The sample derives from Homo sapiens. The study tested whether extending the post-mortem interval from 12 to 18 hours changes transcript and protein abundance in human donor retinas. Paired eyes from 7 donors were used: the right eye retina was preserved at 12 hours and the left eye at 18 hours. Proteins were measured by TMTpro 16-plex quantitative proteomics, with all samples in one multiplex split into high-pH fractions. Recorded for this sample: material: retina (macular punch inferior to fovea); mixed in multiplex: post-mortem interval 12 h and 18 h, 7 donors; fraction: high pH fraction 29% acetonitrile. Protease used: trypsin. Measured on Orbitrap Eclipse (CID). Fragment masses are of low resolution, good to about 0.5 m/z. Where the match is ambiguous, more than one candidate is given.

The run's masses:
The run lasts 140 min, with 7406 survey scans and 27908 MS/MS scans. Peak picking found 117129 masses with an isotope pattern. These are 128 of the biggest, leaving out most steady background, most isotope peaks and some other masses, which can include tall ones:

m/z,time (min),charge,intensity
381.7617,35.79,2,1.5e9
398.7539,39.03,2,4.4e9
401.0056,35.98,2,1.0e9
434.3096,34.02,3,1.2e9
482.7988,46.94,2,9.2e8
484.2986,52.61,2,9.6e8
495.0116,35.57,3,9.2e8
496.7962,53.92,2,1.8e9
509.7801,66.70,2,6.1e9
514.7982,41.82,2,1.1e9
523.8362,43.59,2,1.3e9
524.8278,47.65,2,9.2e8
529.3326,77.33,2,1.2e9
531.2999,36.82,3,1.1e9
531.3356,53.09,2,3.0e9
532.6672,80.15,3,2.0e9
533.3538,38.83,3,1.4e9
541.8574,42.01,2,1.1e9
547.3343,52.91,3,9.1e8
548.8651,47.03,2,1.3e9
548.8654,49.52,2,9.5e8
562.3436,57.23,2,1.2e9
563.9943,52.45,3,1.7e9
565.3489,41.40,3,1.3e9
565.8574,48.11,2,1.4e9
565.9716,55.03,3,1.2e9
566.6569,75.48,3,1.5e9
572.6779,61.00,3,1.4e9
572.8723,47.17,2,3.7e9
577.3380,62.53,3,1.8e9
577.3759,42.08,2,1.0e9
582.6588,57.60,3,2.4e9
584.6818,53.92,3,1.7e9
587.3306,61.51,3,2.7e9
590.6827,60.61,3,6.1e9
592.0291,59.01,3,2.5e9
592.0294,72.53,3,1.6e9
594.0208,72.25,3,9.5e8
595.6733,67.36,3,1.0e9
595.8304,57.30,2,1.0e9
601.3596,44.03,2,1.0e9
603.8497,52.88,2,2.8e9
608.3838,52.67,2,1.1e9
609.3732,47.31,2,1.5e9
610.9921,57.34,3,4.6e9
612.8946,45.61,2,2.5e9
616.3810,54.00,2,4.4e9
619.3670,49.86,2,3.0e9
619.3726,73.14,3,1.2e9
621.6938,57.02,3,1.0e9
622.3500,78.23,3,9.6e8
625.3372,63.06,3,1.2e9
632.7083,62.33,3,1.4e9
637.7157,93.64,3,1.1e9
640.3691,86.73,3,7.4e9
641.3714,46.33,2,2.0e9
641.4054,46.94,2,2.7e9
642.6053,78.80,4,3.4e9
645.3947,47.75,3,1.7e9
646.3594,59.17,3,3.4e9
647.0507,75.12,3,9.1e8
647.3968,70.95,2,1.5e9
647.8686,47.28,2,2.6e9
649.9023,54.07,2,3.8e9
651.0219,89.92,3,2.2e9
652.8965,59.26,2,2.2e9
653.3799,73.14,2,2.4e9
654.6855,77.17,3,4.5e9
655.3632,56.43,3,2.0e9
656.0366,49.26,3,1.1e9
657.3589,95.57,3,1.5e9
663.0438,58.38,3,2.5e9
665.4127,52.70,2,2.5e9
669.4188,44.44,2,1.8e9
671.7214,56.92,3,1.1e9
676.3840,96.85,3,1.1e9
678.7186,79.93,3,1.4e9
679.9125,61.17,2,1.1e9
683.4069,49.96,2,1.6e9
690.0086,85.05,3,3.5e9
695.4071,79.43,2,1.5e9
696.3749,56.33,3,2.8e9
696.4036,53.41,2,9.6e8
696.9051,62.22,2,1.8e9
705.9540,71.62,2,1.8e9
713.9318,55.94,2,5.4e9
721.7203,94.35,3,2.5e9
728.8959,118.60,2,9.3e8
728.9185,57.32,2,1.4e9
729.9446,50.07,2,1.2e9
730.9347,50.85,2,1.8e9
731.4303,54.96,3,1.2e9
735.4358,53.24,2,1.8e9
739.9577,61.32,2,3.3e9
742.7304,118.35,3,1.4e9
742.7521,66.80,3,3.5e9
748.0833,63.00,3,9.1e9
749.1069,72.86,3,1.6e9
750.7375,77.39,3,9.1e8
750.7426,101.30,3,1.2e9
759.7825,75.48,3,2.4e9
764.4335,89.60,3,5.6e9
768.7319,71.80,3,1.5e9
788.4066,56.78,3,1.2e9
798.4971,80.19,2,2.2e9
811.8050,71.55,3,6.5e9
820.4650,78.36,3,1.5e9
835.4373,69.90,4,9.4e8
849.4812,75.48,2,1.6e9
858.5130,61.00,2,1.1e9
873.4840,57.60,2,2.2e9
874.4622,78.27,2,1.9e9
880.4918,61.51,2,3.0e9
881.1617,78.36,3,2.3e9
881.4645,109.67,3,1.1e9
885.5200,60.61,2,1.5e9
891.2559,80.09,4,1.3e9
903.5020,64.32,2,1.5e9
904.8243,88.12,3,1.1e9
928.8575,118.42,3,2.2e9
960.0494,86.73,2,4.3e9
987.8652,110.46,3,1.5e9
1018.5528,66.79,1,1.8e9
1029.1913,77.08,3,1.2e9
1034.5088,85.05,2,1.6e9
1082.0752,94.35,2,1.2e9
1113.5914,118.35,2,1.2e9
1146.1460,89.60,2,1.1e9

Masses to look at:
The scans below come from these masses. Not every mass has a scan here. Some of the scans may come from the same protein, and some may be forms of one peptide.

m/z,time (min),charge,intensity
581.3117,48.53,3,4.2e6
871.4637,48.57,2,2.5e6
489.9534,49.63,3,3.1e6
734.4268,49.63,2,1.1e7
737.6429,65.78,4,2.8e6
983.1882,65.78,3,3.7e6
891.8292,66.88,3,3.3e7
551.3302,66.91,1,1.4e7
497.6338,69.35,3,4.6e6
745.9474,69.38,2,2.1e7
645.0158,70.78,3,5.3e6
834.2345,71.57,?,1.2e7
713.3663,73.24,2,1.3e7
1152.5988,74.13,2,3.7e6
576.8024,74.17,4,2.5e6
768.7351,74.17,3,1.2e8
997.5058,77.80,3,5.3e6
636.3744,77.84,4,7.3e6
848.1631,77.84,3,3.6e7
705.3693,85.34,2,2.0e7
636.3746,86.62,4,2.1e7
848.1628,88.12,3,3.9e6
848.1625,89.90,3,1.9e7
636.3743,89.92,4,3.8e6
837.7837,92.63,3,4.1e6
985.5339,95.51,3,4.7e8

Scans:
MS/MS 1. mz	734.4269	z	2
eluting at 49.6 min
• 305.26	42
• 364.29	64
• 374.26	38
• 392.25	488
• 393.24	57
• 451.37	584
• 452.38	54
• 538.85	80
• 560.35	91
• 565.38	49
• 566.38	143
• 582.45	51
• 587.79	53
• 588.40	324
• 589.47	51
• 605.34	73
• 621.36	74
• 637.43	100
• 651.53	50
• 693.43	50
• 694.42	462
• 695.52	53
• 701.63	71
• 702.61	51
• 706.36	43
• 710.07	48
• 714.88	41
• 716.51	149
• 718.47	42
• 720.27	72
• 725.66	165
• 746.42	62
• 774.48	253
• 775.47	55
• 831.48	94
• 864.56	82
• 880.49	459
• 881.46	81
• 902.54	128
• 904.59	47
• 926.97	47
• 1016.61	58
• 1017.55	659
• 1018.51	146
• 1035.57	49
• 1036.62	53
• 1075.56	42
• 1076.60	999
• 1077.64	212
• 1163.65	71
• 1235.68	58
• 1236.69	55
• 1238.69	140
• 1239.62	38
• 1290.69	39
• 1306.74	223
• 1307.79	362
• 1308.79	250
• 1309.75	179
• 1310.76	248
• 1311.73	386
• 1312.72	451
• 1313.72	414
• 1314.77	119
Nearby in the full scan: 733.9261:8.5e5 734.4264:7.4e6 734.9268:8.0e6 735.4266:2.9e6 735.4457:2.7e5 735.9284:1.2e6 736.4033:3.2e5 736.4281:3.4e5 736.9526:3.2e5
Peak annotations: 1076.60 = y(7), 1017.55 = b(7), 451.37 = y(1), 392.25 = b(1), 694.42 = y(4), 880.49 = y(5), 588.40 = b(3), 774.48 = b(4), 1077.64 = y(7) M+1, 725.66 = parent-H2O++, 1018.51 = b(7) M+1, 566.38 = y(2), 902.54 = b(6), 637.43 = y(3), 831.48 = b(5), 560.35 = a(3), 881.46 = y(5) M+1, 538.85 = y(7)++, 364.29 = a(1), 393.24 = b(1) M+1, 775.47 = b(4) M+1, 452.38 = y(1) M+1, 695.52 = y(4) M+1, 589.47 = b(3) M+1
Plausible peptides: {"[TMTpro]-SPVWGADK[TMTpro]": 0.99}
From: Core histone macro-H2A.1 (MACROH2A1, O75367)

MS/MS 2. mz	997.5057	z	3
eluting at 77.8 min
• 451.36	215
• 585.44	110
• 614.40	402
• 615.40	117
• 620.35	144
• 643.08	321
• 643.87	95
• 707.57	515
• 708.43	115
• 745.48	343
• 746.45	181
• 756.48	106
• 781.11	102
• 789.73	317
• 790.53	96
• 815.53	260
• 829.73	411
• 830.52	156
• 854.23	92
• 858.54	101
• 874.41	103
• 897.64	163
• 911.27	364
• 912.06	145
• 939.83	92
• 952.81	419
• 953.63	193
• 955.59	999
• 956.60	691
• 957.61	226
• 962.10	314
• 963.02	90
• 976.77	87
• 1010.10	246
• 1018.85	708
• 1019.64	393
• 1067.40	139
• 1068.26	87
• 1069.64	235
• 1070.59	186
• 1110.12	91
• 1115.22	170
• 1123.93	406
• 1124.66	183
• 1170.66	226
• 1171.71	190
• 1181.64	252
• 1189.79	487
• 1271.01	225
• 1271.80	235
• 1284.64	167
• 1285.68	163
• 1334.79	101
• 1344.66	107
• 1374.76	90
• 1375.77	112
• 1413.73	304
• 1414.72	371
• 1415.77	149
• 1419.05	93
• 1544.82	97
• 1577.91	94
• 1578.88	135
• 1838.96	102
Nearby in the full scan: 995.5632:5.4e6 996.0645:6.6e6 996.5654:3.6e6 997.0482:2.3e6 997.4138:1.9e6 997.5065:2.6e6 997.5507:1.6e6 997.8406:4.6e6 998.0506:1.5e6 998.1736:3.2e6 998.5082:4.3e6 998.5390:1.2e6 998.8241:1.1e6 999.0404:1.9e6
Peak annotations: 955.59 = y(5), 1018.85 = b(14)++, 956.60 = y(5) M+1, 707.57 = b(9)++, 829.73 = b(11)++, 1123.93 = b(16)++, 614.40 = y(2), 911.27 = b(12)++ or y(12)++, 745.48 = y(3), 643.08 = b(8)++, 789.73 = y(10)++, 1413.73 = b(9), 1069.64 = y(6), 1170.66 = y(7), 451.36 = y(1), 1171.71 = y(7) M+1, 1070.59 = y(6) M+1, 746.45 = y(3) M+1, 1284.64 = b(8), 1285.68 = b(8) M+1, 1067.40 = b(15)++, 615.40 = y(2) M+1, 585.44 = b(7)++, 858.54 = y(4), 1577.91 = y(10), 854.23 = y(11)++
Plausible peptides: {"[TMTpro]-QWGHNELDEPFYTNPIMYK[TMTpro]": 0.99}
From: 2-oxoadipate dehydrogenase complex component E1 (DHTKD1, Q96HY7)

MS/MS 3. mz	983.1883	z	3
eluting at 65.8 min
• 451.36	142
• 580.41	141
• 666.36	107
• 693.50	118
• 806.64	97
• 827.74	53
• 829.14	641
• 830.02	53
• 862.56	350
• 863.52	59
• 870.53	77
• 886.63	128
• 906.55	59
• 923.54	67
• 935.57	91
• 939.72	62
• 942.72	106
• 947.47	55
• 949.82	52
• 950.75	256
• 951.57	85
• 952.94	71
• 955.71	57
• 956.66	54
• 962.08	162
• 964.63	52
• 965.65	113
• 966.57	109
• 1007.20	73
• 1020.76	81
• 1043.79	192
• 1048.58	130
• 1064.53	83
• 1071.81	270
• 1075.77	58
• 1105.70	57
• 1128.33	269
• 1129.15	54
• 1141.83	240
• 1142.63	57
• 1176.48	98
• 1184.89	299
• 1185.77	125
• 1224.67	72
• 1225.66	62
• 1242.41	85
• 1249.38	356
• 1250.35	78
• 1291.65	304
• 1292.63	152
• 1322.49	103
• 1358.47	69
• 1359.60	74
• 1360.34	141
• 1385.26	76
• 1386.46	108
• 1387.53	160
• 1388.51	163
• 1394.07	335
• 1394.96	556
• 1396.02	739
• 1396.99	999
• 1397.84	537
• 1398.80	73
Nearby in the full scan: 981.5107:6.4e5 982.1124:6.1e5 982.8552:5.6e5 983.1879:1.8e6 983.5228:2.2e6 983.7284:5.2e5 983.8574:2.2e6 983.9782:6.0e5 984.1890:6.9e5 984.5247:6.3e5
Peak annotations: 829.14 = y(8)++, 1249.38 = b(16)++, 862.56 = b(10)++ or b(5), 1291.65 = b(9), 1184.89 = b(15)++, 1071.81 = b(13)++, 1128.33 = b(14)++, 950.75 = y(11)++, 1141.83 = y(14)++, 1043.79 = y(12)++, 1292.63 = b(9) M+1, 451.36 = y(1), 580.41 = y(2), 1048.58 = b(6), 886.63 = y(9)++, 693.50 = y(3), 666.36 = b(3), 942.72 = b(11)++, 806.64 = y(4), 935.57 = y(5), 1242.41 = y(16)++, 1064.53 = y(6), 1007.20 = b(12)++, 1224.67 = y(7), 1225.66 = y(7) M+1, 1105.70 = b(7)
Plausible peptides: {"[TMTpro]-C[Carbamidomethyl]NSPVWGADK[TMTpro]C[Carbamidomethyl]EELLEK[TMTpro]": 0.99}
From: Core histone macro-H2A.1 (MACROH2A1, O75367)

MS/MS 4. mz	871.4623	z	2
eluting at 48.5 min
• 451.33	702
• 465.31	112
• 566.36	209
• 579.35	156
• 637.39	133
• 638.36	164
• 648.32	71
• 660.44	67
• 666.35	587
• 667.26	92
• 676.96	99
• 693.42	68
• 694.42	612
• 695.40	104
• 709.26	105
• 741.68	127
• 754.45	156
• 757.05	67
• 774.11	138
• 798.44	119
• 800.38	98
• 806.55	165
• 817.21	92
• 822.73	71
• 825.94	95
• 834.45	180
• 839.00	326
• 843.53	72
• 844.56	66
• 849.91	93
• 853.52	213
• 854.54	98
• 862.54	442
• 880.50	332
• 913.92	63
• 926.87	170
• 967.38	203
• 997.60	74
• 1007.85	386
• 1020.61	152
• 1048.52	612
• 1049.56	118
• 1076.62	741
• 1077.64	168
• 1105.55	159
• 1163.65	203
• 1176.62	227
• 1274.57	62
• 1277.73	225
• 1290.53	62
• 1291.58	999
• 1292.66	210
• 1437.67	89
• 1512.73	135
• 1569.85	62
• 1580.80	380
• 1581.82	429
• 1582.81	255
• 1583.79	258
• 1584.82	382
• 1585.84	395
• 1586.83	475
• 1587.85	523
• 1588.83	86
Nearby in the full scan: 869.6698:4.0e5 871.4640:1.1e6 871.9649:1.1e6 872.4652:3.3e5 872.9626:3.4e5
Compared with scan 1, the neutral mass is about 274.07 Da heavier. Shared peaks include scan 1's y(1), y(2), y(3), y(4), y(5) and y(7). Shifted by that mass: that scan's b(1) to 666.35 (b(3) here), b(4) to 1048.52 (b(6) here), b(5) to 1105.55 (b(7) here), b(6) to 1176.62 (b(8) here), b(7) to 1291.58 (b(9) here).
Peak annotations: 1291.58 = b(9), 1076.62 = y(7), 451.33 = y(1), 694.42 = y(4), 1048.52 = b(6), 666.35 = b(3), 880.50 = y(5), 1176.62 = b(8), 1277.73 = y(9), 1292.66 = b(9) M+1, 566.36 = y(2), 1163.65 = y(8), 834.45 = a(5), 1077.64 = y(7) M+1, 638.36 = a(3), 1105.55 = b(7), 579.35 = b(2), 637.39 = y(3), 1049.56 = b(6) M+1, 465.31 = b(1), 695.40 = y(4) M+1, 667.26 = b(3) M+1, 648.32 = b(3)-H2O, 1274.57 = b(9)-NH3
Plausible peptides: {"[TMTpro]-C[Carbamidomethyl]NSPVWGADK[TMTpro]": 0.99}
From: Core histone macro-H2A.1 (MACROH2A1, O75367)

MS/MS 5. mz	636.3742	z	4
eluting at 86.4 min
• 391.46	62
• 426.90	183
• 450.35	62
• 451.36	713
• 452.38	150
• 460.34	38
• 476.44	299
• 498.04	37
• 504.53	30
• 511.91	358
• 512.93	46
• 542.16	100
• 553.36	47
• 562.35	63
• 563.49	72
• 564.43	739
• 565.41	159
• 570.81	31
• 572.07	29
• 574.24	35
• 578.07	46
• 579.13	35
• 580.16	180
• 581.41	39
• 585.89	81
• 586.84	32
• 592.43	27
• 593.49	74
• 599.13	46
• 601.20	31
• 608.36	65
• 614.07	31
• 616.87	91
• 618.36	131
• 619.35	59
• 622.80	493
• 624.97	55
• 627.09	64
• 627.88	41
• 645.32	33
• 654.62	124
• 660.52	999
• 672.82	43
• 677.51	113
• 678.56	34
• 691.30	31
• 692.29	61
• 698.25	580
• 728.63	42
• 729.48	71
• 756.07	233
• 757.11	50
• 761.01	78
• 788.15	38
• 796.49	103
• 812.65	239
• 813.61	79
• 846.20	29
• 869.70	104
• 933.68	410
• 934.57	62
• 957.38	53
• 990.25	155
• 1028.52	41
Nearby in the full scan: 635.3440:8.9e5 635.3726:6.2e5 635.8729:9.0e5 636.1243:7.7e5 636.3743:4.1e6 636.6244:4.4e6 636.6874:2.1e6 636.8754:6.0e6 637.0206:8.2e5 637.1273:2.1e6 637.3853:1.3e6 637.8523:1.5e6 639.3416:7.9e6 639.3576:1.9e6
Peak annotations: 564.43 = y(2), 451.36 = y(1), 933.68 = b(14)++, 511.91 = b(7)++, 476.44 = b(6)++, 812.65 = b(12)++, 756.07 = b(11)++, 426.90 = b(5)++, 565.41 = y(2) M+1, 990.25 = b(15)++, 452.38 = y(1) M+1, 618.36 = b(9)-NH3++ or b(9)-H2O++, 677.51 = y(3), 869.70 = b(13)++, 796.49 = y(11)++, 761.01 = y(10)++, 627.09 = b(9)++, 678.56 = y(3) M+1
Plausible peptides: {"[TMTpro]-HILLAVAN[Deamidated]DEELNQLLK[TMTpro]": 0.95}
From: Core histone macro-H2A.1 (MACROH2A1, O75367) (or a close relative)

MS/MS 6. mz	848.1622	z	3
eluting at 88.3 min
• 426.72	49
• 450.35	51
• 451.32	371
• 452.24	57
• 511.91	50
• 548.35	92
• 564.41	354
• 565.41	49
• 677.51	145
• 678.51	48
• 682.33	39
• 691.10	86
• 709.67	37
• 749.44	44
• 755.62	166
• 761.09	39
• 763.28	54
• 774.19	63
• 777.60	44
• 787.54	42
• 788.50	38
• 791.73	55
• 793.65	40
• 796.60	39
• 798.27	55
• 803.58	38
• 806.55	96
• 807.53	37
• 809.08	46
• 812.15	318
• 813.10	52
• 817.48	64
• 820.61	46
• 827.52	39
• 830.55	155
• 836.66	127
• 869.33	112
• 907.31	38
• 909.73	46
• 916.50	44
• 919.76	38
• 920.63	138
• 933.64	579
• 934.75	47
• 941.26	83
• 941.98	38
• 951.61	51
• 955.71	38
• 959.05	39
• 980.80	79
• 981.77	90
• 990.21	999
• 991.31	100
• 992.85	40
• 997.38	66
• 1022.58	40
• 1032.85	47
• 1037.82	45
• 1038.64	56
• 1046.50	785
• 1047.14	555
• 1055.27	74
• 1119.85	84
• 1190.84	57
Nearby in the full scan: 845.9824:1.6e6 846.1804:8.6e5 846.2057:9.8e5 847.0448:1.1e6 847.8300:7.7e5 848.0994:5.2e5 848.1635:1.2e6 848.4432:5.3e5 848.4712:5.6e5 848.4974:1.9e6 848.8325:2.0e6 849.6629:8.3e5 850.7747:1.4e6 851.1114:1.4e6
Peak annotations: 990.21 = b(15)++, 1046.50 = b(16)++, 933.64 = b(14)++, 451.32 = y(1), 564.41 = y(2), 812.15 = b(12)++, 755.62 = b(11)++, 677.51 = y(3), 920.63 = y(5), 869.33 = b(13)++, 691.10 = b(10)++, 452.24 = y(1) M+1, 951.61 = b(6), 565.41 = y(2) M+1, 678.51 = y(3) M+1, 1022.58 = b(7), 761.09 = y(10)++, 796.60 = y(11)++
Plausible peptides: {"[TMTpro]-HILLAVANDEELN[Deamidated]QLLK[TMTpro]": 0.50, "[TMTpro]-HILLAVANDEELNQ[Deamidated]LLK[TMTpro]": 0.30, "[TMTpro]-HILLAVAN[Deamidated]DEELNQLLK[TMTpro]": 0.20}
Same sequence; the site is what is uncertain.
From: Core histone macro-H2A.1 (MACROH2A1, O75367) (or a close relative)

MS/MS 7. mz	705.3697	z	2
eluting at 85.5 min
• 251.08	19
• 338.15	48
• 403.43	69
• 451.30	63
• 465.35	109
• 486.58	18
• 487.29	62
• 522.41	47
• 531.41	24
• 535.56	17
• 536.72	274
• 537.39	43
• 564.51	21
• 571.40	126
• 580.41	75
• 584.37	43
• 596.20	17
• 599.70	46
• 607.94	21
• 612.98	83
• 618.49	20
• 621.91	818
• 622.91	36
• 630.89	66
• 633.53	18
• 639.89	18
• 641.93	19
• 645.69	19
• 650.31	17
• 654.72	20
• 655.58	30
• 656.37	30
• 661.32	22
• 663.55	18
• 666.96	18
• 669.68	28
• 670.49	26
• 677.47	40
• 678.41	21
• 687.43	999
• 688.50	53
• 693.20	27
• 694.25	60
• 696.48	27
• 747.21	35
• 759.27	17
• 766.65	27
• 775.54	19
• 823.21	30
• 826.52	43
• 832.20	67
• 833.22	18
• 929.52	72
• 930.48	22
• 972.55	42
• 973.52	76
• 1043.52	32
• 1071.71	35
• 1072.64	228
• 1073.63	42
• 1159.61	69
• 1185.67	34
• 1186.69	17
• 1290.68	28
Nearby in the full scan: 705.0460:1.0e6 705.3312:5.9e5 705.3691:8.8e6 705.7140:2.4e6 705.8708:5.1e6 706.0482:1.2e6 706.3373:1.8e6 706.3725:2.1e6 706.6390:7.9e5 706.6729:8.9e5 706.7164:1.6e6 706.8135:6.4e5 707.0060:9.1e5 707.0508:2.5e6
Peak annotations: 1072.64 = b(7), 973.52 = b(6), 1159.61 = b(8), 338.15 = y(3), 826.52 = b(5), 584.37 = y(5), 1073.63 = b(7) M+1, 696.48 = parent-H2O++, 251.08 = y(2)
Plausible peptides: {"[TMTpro]-AISSYFVSTM": 0.80}
From: Core histone macro-H2A.1 (MACROH2A1, O75367), if the peptide is right

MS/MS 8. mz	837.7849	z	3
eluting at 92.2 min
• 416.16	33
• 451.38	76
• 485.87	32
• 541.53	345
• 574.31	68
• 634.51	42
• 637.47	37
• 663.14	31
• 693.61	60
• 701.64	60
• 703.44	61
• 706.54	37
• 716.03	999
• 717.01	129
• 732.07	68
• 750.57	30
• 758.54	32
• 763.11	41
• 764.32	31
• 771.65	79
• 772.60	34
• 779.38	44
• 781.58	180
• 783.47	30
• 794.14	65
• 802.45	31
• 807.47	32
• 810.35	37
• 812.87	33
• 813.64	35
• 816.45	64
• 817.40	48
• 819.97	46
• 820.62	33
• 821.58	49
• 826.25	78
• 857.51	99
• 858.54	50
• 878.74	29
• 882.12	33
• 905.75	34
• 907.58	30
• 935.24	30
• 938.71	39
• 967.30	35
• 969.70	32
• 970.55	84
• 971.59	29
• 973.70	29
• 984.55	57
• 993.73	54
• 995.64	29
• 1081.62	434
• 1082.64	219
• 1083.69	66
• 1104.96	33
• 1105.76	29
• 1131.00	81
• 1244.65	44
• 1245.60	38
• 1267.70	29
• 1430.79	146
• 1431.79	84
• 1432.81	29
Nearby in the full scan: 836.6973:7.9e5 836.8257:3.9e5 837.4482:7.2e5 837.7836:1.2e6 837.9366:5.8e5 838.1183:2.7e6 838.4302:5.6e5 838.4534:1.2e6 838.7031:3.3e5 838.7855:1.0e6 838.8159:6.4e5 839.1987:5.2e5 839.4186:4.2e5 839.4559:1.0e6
Peak annotations: 716.03 = b(10)++, 1081.62 = y(10), 541.53 = y(10)++, 1082.64 = y(10) M+1, 1430.79 = b(10), 857.51 = b(6), 1431.79 = b(10) M+1, 970.55 = b(7), 574.31 = y(5), 816.45 = y(7), 703.44 = y(6), 984.55 = y(9), 858.54 = b(6) M+1, 1244.65 = b(9), 634.51 = y(11)++, 1245.60 = b(9) M+1, 758.54 = b(5), 971.59 = b(7) M+1, 1267.70 = y(11)
Plausible peptides: {"[TMTpro]-GEPLGVIC[Carbamidomethyl]NWPPALESALQR": 0.99}
From: Disco-interacting protein 2 homolog B (DIP2B, Q9P265)

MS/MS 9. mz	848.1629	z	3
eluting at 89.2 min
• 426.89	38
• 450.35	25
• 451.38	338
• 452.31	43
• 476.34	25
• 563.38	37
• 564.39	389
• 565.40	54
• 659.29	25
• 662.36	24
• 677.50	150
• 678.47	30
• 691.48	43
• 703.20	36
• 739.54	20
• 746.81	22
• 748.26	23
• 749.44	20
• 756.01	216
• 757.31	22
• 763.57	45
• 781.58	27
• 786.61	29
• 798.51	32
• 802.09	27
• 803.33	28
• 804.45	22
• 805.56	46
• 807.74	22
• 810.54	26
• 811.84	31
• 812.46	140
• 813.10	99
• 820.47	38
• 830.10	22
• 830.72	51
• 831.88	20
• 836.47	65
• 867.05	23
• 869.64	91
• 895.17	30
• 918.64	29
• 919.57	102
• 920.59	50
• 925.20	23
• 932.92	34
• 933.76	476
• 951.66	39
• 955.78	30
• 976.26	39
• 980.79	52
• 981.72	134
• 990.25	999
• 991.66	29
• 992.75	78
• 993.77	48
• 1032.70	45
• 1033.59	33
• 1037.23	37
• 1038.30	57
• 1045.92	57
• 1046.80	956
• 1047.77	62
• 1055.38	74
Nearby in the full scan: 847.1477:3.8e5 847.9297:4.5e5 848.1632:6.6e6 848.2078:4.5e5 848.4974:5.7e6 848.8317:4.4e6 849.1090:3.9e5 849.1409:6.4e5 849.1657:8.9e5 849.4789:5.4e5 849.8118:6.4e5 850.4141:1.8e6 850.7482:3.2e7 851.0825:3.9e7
The same neutral mass as scan 5, at another charge, but 3 min later. The peaks in common include scan 5's b(11)++, b(12)++, b(13)++, b(14)++, b(15)++, y(1), y(2) and y(3).
Peak annotations: 990.25 = b(15)++, 1046.80 = b(16)++, 933.76 = b(14)++, 564.39 = y(2), 451.38 = y(1), 756.01 = b(11)++, 677.50 = y(3), 812.46 = b(12)++, 919.57 = y(5), 869.64 = b(13)++, 565.40 = y(2) M+1, 920.59 = y(5) M+1, 805.56 = y(4), 763.57 = b(4)-H2O, 1032.70 = y(6), 452.31 = y(1) M+1, 951.66 = b(6), 1033.59 = y(6) M+1, 678.47 = y(3) M+1, 781.58 = b(4)
Plausible peptides: {"[TMTpro]-HILLAVAN[Deamidated]DEELNQLLK[TMTpro]": 0.95}
From: Core histone macro-H2A.1 (MACROH2A1, O75367) (or a close relative)

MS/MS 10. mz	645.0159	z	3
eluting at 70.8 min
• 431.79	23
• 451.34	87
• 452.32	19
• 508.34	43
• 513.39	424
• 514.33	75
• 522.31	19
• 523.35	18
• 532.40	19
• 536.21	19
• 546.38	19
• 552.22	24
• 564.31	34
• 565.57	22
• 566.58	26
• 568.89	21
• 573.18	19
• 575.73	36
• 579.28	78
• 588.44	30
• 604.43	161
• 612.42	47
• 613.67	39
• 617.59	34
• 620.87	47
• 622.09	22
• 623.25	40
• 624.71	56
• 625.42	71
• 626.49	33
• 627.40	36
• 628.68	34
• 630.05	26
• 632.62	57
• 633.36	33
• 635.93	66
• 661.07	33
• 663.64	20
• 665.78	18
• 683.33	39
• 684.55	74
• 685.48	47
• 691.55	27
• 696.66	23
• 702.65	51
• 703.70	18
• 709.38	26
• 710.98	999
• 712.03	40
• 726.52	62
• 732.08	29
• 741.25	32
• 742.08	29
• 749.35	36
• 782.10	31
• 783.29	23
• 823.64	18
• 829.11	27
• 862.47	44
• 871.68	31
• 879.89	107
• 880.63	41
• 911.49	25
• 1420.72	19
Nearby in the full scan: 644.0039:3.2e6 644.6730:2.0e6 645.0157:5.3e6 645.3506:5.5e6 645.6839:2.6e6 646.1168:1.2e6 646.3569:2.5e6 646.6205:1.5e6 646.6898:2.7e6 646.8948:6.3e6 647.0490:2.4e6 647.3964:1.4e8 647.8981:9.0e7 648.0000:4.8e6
Peak annotations: 710.98 = b(10)++, 513.39 = y(4), 604.43 = b(8)++, 879.89 = b(13)++, 514.33 = y(4) M+1, 726.52 = y(6), 612.42 = y(5), 862.47 = b(5), 911.49 = y(8), 568.89 = b(7)++, 1420.72 = b(10)
Plausible peptides: {"[TMTpro]-IMAEIC[Carbamidomethyl]NANVPQIR": 0.99}
From: Beta-catenin-like protein 1 (CTNNBL1, Q8WYA6)

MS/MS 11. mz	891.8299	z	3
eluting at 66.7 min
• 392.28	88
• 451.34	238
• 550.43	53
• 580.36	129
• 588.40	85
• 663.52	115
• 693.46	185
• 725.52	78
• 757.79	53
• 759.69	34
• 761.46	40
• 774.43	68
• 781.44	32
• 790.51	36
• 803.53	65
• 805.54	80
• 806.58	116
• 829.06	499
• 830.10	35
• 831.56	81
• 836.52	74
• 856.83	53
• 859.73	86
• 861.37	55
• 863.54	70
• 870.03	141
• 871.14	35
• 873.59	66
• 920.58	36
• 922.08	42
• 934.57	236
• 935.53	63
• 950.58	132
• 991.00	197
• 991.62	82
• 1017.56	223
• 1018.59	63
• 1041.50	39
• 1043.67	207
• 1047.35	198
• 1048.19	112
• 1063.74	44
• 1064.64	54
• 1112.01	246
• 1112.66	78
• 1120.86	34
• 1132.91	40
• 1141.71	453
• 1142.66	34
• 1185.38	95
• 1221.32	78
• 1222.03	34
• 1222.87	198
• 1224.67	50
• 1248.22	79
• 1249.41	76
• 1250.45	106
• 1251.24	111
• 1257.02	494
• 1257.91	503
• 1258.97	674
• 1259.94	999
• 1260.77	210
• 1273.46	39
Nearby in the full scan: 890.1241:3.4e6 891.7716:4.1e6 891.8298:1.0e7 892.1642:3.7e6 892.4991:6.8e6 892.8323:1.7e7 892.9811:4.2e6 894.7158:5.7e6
Relative to scan 3, the neutral mass is about 274.08 Da lighter. Recurring here: scan 3's y(3), y(4), y(6), y(7), y(8)++, y(11)++, y(12)++ and y(14)++. Shifted by that mass, divided by the ion's charge: that scan's b(3) to 392.28 (b(1) here), b(6) to 774.43 (b(4) here), b(7) to 831.56 (b(5) here), b(9) to 1017.56 (b(7) here), b(11)++ to 805.54 (b(9)++ here).
Peak annotations: 829.06 = y(8)++, 1141.71 = y(14)++, 1112.01 = b(14)++, 451.34 = y(1), 934.57 = b(11)++, 1017.56 = b(7), 1043.67 = y(12)++, 991.00 = b(12)++, 693.46 = y(3), 870.03 = b(10)++, 950.58 = y(11)++, 580.36 = y(2), 806.58 = y(4), 392.28 = b(1), 588.40 = b(3), 831.56 = b(5), 805.54 = b(9)++, 725.52 = b(8)++, 774.43 = b(4), 803.53 = a(5), 1018.59 = b(7) M+1, 1064.64 = y(6), 1224.67 = y(7), 922.08 = y(10)++
Plausible peptides: {"[TMTpro]-SPVWGADK[TMTpro]C[Carbamidomethyl]EELLEK[TMTpro]": 0.99}
From: Core histone macro-H2A.1 (MACROH2A1, O75367)

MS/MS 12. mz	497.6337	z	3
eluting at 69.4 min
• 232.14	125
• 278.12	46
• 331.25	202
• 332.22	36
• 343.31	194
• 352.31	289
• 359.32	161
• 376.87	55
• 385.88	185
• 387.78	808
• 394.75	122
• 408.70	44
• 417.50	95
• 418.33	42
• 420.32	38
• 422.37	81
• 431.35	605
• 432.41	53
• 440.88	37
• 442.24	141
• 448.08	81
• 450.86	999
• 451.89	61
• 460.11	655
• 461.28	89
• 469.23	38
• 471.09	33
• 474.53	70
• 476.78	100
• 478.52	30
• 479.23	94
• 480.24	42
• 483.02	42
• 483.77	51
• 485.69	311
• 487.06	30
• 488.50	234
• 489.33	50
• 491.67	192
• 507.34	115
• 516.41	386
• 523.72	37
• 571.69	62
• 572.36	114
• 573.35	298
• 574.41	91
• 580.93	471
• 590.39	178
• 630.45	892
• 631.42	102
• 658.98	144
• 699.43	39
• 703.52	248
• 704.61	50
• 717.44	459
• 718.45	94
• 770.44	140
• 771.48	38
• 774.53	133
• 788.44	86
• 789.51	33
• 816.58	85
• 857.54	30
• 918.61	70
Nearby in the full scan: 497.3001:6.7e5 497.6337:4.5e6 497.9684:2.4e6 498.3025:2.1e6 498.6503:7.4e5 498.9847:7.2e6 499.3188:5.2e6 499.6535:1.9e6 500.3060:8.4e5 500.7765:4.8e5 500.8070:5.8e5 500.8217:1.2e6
Peak annotations: 450.86 = b(7)-H2O++, 630.45 = b(10)++ or y(6), 460.11 = b(7)++ or y(4), 431.35 = b(6)++, 580.93 = b(9)++, 717.44 = y(7), 516.41 = b(8)++, 573.35 = y(5), 703.52 = b(4), 331.25 = y(3), 491.67 = parent-H2O+++, 385.88 = y(8)-H2O++, 590.39 = b(3), 359.32 = y(7)++, 658.98 = b(11)++, 442.24 = y(4)-H2O or y(9)-H2O++, 770.44 = y(8)-H2O, 774.53 = b(5), 232.14 = y(2), 394.75 = y(8)++, 507.34 = b(8)-H2O++, 718.45 = y(7) M+1, 574.41 = y(5) M+1, 788.44 = y(8), 422.37 = b(6)-H2O++, 918.61 = b(7), 704.61 = b(4) M+1, 699.43 = y(7)-H2O, 789.51 = y(8) M+1
Plausible peptides: {"[TMTpro]-IATLASGLEVGR": 0.99}
From: Sodium/potassium-transporting ATPase subunit alpha-2 (ATP1A2, P50993)

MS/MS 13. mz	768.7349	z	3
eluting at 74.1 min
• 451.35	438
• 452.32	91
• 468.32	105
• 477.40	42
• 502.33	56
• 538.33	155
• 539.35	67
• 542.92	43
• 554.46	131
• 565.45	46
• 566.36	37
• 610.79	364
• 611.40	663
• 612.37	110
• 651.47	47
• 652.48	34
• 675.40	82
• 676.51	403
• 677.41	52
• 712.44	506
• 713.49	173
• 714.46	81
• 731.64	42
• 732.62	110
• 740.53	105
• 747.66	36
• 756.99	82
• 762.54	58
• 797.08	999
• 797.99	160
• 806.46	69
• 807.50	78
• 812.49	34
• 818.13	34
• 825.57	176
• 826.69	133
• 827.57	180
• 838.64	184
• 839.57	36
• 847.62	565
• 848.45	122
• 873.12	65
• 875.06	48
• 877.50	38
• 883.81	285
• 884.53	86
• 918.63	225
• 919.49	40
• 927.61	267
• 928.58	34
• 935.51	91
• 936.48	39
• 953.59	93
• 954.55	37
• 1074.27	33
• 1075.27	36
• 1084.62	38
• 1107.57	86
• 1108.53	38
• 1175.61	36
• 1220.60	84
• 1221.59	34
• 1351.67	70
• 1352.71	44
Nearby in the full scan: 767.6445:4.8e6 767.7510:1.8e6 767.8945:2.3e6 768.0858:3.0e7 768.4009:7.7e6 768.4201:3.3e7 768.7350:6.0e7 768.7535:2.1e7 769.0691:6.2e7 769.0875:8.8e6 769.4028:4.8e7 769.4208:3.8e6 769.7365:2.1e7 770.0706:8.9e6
Peak annotations: 797.08 = b(12)++, 611.40 = y(2), 847.62 = b(13)++, 712.44 = y(3), 451.35 = y(1), 676.51 = b(10)++, 610.79 = b(9)++, 927.61 = b(14)++, 918.63 = b(14)-H2O++, 838.64 = b(13)-H2O++, 825.57 = y(4), 713.49 = y(3) M+1, 554.46 = b(8)++, 612.37 = y(2) M+1, 740.53 = b(11)++, 468.32 = b(6)++ or y(5)-H2O++, 953.59 = y(5), 452.32 = y(1) M+1, 935.51 = b(6), 1107.57 = b(8), 1220.60 = b(9), 675.40 = b(4), 807.50 = y(4)-H2O, 1351.67 = b(10), 806.46 = b(5), 542.92 = y(6)++, 477.40 = y(5)++, 936.48 = b(6) M+1, 1084.62 = y(6), 1108.53 = b(8) M+1, 954.55 = y(5) M+1, 1221.59 = b(9) M+1
Plausible peptides: {"[TMTpro]-SSPVMEGDLMQLTC[Carbamidomethyl]K[TMTpro]": 0.99}
From: Cell adhesion molecule 2 (CADM2, Q8N3J6)

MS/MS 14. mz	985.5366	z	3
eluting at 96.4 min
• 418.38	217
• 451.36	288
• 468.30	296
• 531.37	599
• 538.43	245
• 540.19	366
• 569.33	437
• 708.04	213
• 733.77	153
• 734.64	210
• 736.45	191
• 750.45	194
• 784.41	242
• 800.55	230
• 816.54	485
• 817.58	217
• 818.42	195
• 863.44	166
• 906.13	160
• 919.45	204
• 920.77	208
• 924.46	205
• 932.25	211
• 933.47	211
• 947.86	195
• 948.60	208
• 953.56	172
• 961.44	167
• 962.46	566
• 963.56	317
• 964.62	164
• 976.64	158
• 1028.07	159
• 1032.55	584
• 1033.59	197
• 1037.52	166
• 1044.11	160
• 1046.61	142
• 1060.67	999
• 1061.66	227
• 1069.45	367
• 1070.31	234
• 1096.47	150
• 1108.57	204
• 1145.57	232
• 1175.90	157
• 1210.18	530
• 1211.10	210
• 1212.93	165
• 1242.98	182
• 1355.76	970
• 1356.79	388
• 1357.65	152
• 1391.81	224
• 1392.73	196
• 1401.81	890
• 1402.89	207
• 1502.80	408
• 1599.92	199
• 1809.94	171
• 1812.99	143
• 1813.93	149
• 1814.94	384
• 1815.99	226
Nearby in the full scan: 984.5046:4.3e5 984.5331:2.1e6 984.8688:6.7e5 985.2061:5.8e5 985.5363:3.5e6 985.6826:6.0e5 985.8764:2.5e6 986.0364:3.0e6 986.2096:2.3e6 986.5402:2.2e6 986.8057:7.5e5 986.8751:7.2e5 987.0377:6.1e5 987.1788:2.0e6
Peak annotations: 1060.67 = b(7), 1355.76 = y(9), 531.37 = b(2), 1032.55 = y(6), 962.46 = b(15)++, 816.54 = b(5), 1356.79 = y(9) M+1, 1069.45 = b(17)++, 451.36 = y(1), 538.43 = y(2), 1145.57 = y(7), 800.55 = b(12)++, 1061.66 = b(7) M+1, 418.38 = b(1), 817.58 = b(5) M+1, 708.04 = b(10)++, 919.45 = y(5), 1599.92 = b(12), 1033.59 = y(6) M+1, 818.42 = y(4), 947.86 = y(14)++, 736.45 = b(11)++, 1809.94 = b(14), 1212.93 = y(19)++
Plausible peptides: {"[TMTpro]-IIPSTPFPQEGQPLILTC[Trioxidation]ESK[TMTpro]": 0.90}
From: Cell adhesion molecule 2 (CADM2, Q8N3J6)

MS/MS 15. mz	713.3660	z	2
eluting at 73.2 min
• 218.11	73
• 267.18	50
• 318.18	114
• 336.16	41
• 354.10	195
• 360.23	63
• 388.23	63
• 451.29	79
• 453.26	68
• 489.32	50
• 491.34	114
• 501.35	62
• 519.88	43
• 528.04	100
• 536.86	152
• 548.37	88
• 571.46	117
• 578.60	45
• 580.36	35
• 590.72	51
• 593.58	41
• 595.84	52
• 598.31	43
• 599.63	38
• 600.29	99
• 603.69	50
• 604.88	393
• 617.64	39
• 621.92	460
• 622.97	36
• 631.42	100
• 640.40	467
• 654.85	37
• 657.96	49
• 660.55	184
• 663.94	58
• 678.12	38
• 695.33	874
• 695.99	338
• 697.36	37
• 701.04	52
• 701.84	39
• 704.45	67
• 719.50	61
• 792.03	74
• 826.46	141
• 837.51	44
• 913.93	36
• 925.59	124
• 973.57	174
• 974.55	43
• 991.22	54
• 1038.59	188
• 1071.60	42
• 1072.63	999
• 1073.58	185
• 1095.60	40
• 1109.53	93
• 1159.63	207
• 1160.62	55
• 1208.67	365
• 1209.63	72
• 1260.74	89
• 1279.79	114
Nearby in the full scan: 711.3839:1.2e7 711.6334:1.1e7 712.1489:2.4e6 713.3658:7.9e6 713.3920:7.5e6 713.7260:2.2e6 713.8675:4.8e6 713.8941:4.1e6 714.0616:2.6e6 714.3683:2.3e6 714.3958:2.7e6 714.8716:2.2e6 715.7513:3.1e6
Peak annotations: 1072.63 = b(7), 1159.63 = b(8), 354.10 = y(3), 1073.58 = b(7) M+1, 973.57 = b(6), 826.46 = b(5), 600.29 = y(5), 1260.74 = b(9), 548.37 = a(3), 453.26 = y(4), 704.45 = parent-H2O++, 1160.62 = b(8) M+1, 267.18 = y(2), 489.32 = b(2), 974.55 = b(6) M+1, 336.16 = y(3)-H2O
Plausible peptides: {"[TMTpro]-AISSYFVSTM[Oxidation]": 0.99}
From: Core histone macro-H2A.1 (MACROH2A1, O75367)

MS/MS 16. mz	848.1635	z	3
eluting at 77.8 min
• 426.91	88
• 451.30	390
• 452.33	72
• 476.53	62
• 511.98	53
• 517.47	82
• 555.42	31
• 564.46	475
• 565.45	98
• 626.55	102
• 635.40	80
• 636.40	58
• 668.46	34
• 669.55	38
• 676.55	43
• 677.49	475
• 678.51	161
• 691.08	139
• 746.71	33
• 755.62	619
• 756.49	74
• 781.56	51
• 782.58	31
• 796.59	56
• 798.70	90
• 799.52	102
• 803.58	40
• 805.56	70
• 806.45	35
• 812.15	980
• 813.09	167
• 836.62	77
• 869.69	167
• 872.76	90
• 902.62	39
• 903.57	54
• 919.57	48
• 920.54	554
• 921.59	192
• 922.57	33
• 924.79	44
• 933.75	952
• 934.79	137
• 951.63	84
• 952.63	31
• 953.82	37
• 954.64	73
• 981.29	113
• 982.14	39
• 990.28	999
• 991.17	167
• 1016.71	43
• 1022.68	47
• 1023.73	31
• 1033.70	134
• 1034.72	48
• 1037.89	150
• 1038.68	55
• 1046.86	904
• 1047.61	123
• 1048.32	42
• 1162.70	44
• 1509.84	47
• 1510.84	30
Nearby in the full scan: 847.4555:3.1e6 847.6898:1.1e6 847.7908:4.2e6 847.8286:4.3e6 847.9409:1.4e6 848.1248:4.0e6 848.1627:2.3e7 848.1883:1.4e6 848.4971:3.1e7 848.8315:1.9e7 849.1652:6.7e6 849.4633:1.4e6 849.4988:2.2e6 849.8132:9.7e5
Same neutral mass as scan 5, in a different charge state, but 9 min earlier. A modification may sit on another residue here, which would move the fragments between the two sites. Shared peaks include that scan's b(11)++, b(13)++, b(14)++, b(15)++, y(1), y(2), y(3) and y(11)++.
Peak annotations: 990.28 = b(15)++, 812.15 = b(12)++, 933.75 = b(14)++, 1046.86 = b(16)++, 755.62 = b(11)++, 920.54 = y(5), 677.49 = y(3), 564.46 = y(2), 451.30 = y(1), 921.59 = y(5) M+1, 869.69 = b(13)++, 678.51 = y(3) M+1, 1037.89 = b(16)-H2O++ or b(16)-NH3++, 691.08 = b(10)++, 1033.70 = y(6), 981.29 = b(15)-H2O++, 626.55 = b(9)++, 565.45 = y(2) M+1, 426.91 = b(5)++, 951.63 = b(6), 517.47 = y(6)++, 452.33 = y(1) M+1, 805.56 = y(4), 796.59 = y(11)++, 903.57 = y(5)-NH3, 511.98 = b(7)++, 781.56 = b(4), 1034.72 = y(6) M+1, 1509.84 = b(11), 1022.68 = b(7), 1162.70 = y(7), 1016.71 = y(6)-NH3, 902.62 = y(5)-H2O, 806.45 = y(4) M+1, 668.46 = b(3), 782.58 = b(4) M+1, 555.42 = b(2), 1023.73 = b(7) M+1, 952.63 = b(6) M+1, 1510.84 = b(11) M+1
Plausible peptides: {"[TMTpro]-HILLAVANDEELN[Deamidated]QLLK[TMTpro]": 0.90, "[TMTpro]-HILLAVANDEELNQ[Deamidated]LLK[TMTpro]": 0.10}
Same sequence; the site is what is uncertain.
From: Core histone macro-H2A.1 (MACROH2A1, O75367) (or a close relative)

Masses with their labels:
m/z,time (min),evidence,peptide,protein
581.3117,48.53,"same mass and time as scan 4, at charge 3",[TMTpro]-C[Carbamidomethyl]NSPVWGADK[TMTpro],MACROH2A1
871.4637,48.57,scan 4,[TMTpro]-C[Carbamidomethyl]NSPVWGADK[TMTpro],MACROH2A1
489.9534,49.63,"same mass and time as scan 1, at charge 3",[TMTpro]-SPVWGADK[TMTpro],MACROH2A1
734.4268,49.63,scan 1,[TMTpro]-SPVWGADK[TMTpro],MACROH2A1
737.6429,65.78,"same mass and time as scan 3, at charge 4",[TMTpro]-C[Carbamidomethyl]NSPVWGADK[TMTpro]C[Carbamidomethyl]EELLEK[TMTpro],MACROH2A1
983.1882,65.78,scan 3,[TMTpro]-C[Carbamidomethyl]NSPVWGADK[TMTpro]C[Carbamidomethyl]EELLEK[TMTpro],MACROH2A1
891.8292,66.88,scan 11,[TMTpro]-SPVWGADK[TMTpro]C[Carbamidomethyl]EELLEK[TMTpro],MACROH2A1
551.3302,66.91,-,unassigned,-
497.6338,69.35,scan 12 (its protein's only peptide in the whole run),[TMTpro]-IATLASGLEVGR,ATP1A2 (rests on one peptide)
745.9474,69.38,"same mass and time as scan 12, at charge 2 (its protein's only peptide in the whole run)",[TMTpro]-IATLASGLEVGR,ATP1A2 (rests on one peptide)
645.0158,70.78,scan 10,[TMTpro]-IMAEIC[Carbamidomethyl]NANVPQIR,CTNNBL1
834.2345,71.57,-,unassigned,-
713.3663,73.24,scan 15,[TMTpro]-AISSYFVSTM[Oxidation],MACROH2A1
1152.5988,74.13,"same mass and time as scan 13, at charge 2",[TMTpro]-SSPVMEGDLMQLTC[Carbamidomethyl]K[TMTpro],CADM2
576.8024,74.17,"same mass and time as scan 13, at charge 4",[TMTpro]-SSPVMEGDLMQLTC[Carbamidomethyl]K[TMTpro],CADM2
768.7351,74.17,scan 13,[TMTpro]-SSPVMEGDLMQLTC[Carbamidomethyl]K[TMTpro],CADM2
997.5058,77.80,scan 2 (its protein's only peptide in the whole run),[TMTpro]-QWGHNELDEPFYTNPIMYK[TMTpro],DHTKD1 (rests on one peptide)
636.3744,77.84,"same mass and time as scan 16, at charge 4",[TMTpro]-HILLAVANDEELN[Deamidated]QLLK[TMTpro] (site uncertain),MACROH2A1 (or a close relative)
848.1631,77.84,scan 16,[TMTpro]-HILLAVANDEELN[Deamidated]QLLK[TMTpro] (site uncertain),MACROH2A1 (or a close relative)
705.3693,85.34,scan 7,[TMTpro]-AISSYFVSTM (uncertain),"MACROH2A1, if the peptide is right"
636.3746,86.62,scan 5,[TMTpro]-HILLAVAN[Deamidated]DEELNQLLK[TMTpro],MACROH2A1 (or a close relative)
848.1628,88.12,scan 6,[TMTpro]-HILLAVANDEELN[Deamidated]QLLK[TMTpro] (site uncertain),MACROH2A1 (or a close relative)
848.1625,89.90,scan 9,[TMTpro]-HILLAVAN[Deamidated]DEELNQLLK[TMTpro],MACROH2A1 (or a close relative)
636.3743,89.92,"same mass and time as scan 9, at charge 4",[TMTpro]-HILLAVAN[Deamidated]DEELNQLLK[TMTpro],MACROH2A1 (or a close relative)
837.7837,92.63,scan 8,[TMTpro]-GEPLGVIC[Carbamidomethyl]NWPPALESALQR,DIP2B
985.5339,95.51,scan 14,[TMTpro]-IIPSTPFPQEGQPLILTC[Trioxidation]ESK[TMTpro],CADM2

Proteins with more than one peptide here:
- Scans 1, 3, 4, 5, 6, 9, 11, 15 and 16: 6 peptides of Core histone macro-H2A.1 (MACROH2A1, O75367). These scans cover residues 80-96, 273-289 and 330-339 of its 369 residues. 1 of the peptides could also come from a close relative. Scan 7 may belong here too.
- Scans 13 and 14: 2 peptides of Cell adhesion molecule 2 (CADM2, Q8N3J6). These scans cover residues 133-147 and 231-251 of its 435 residues.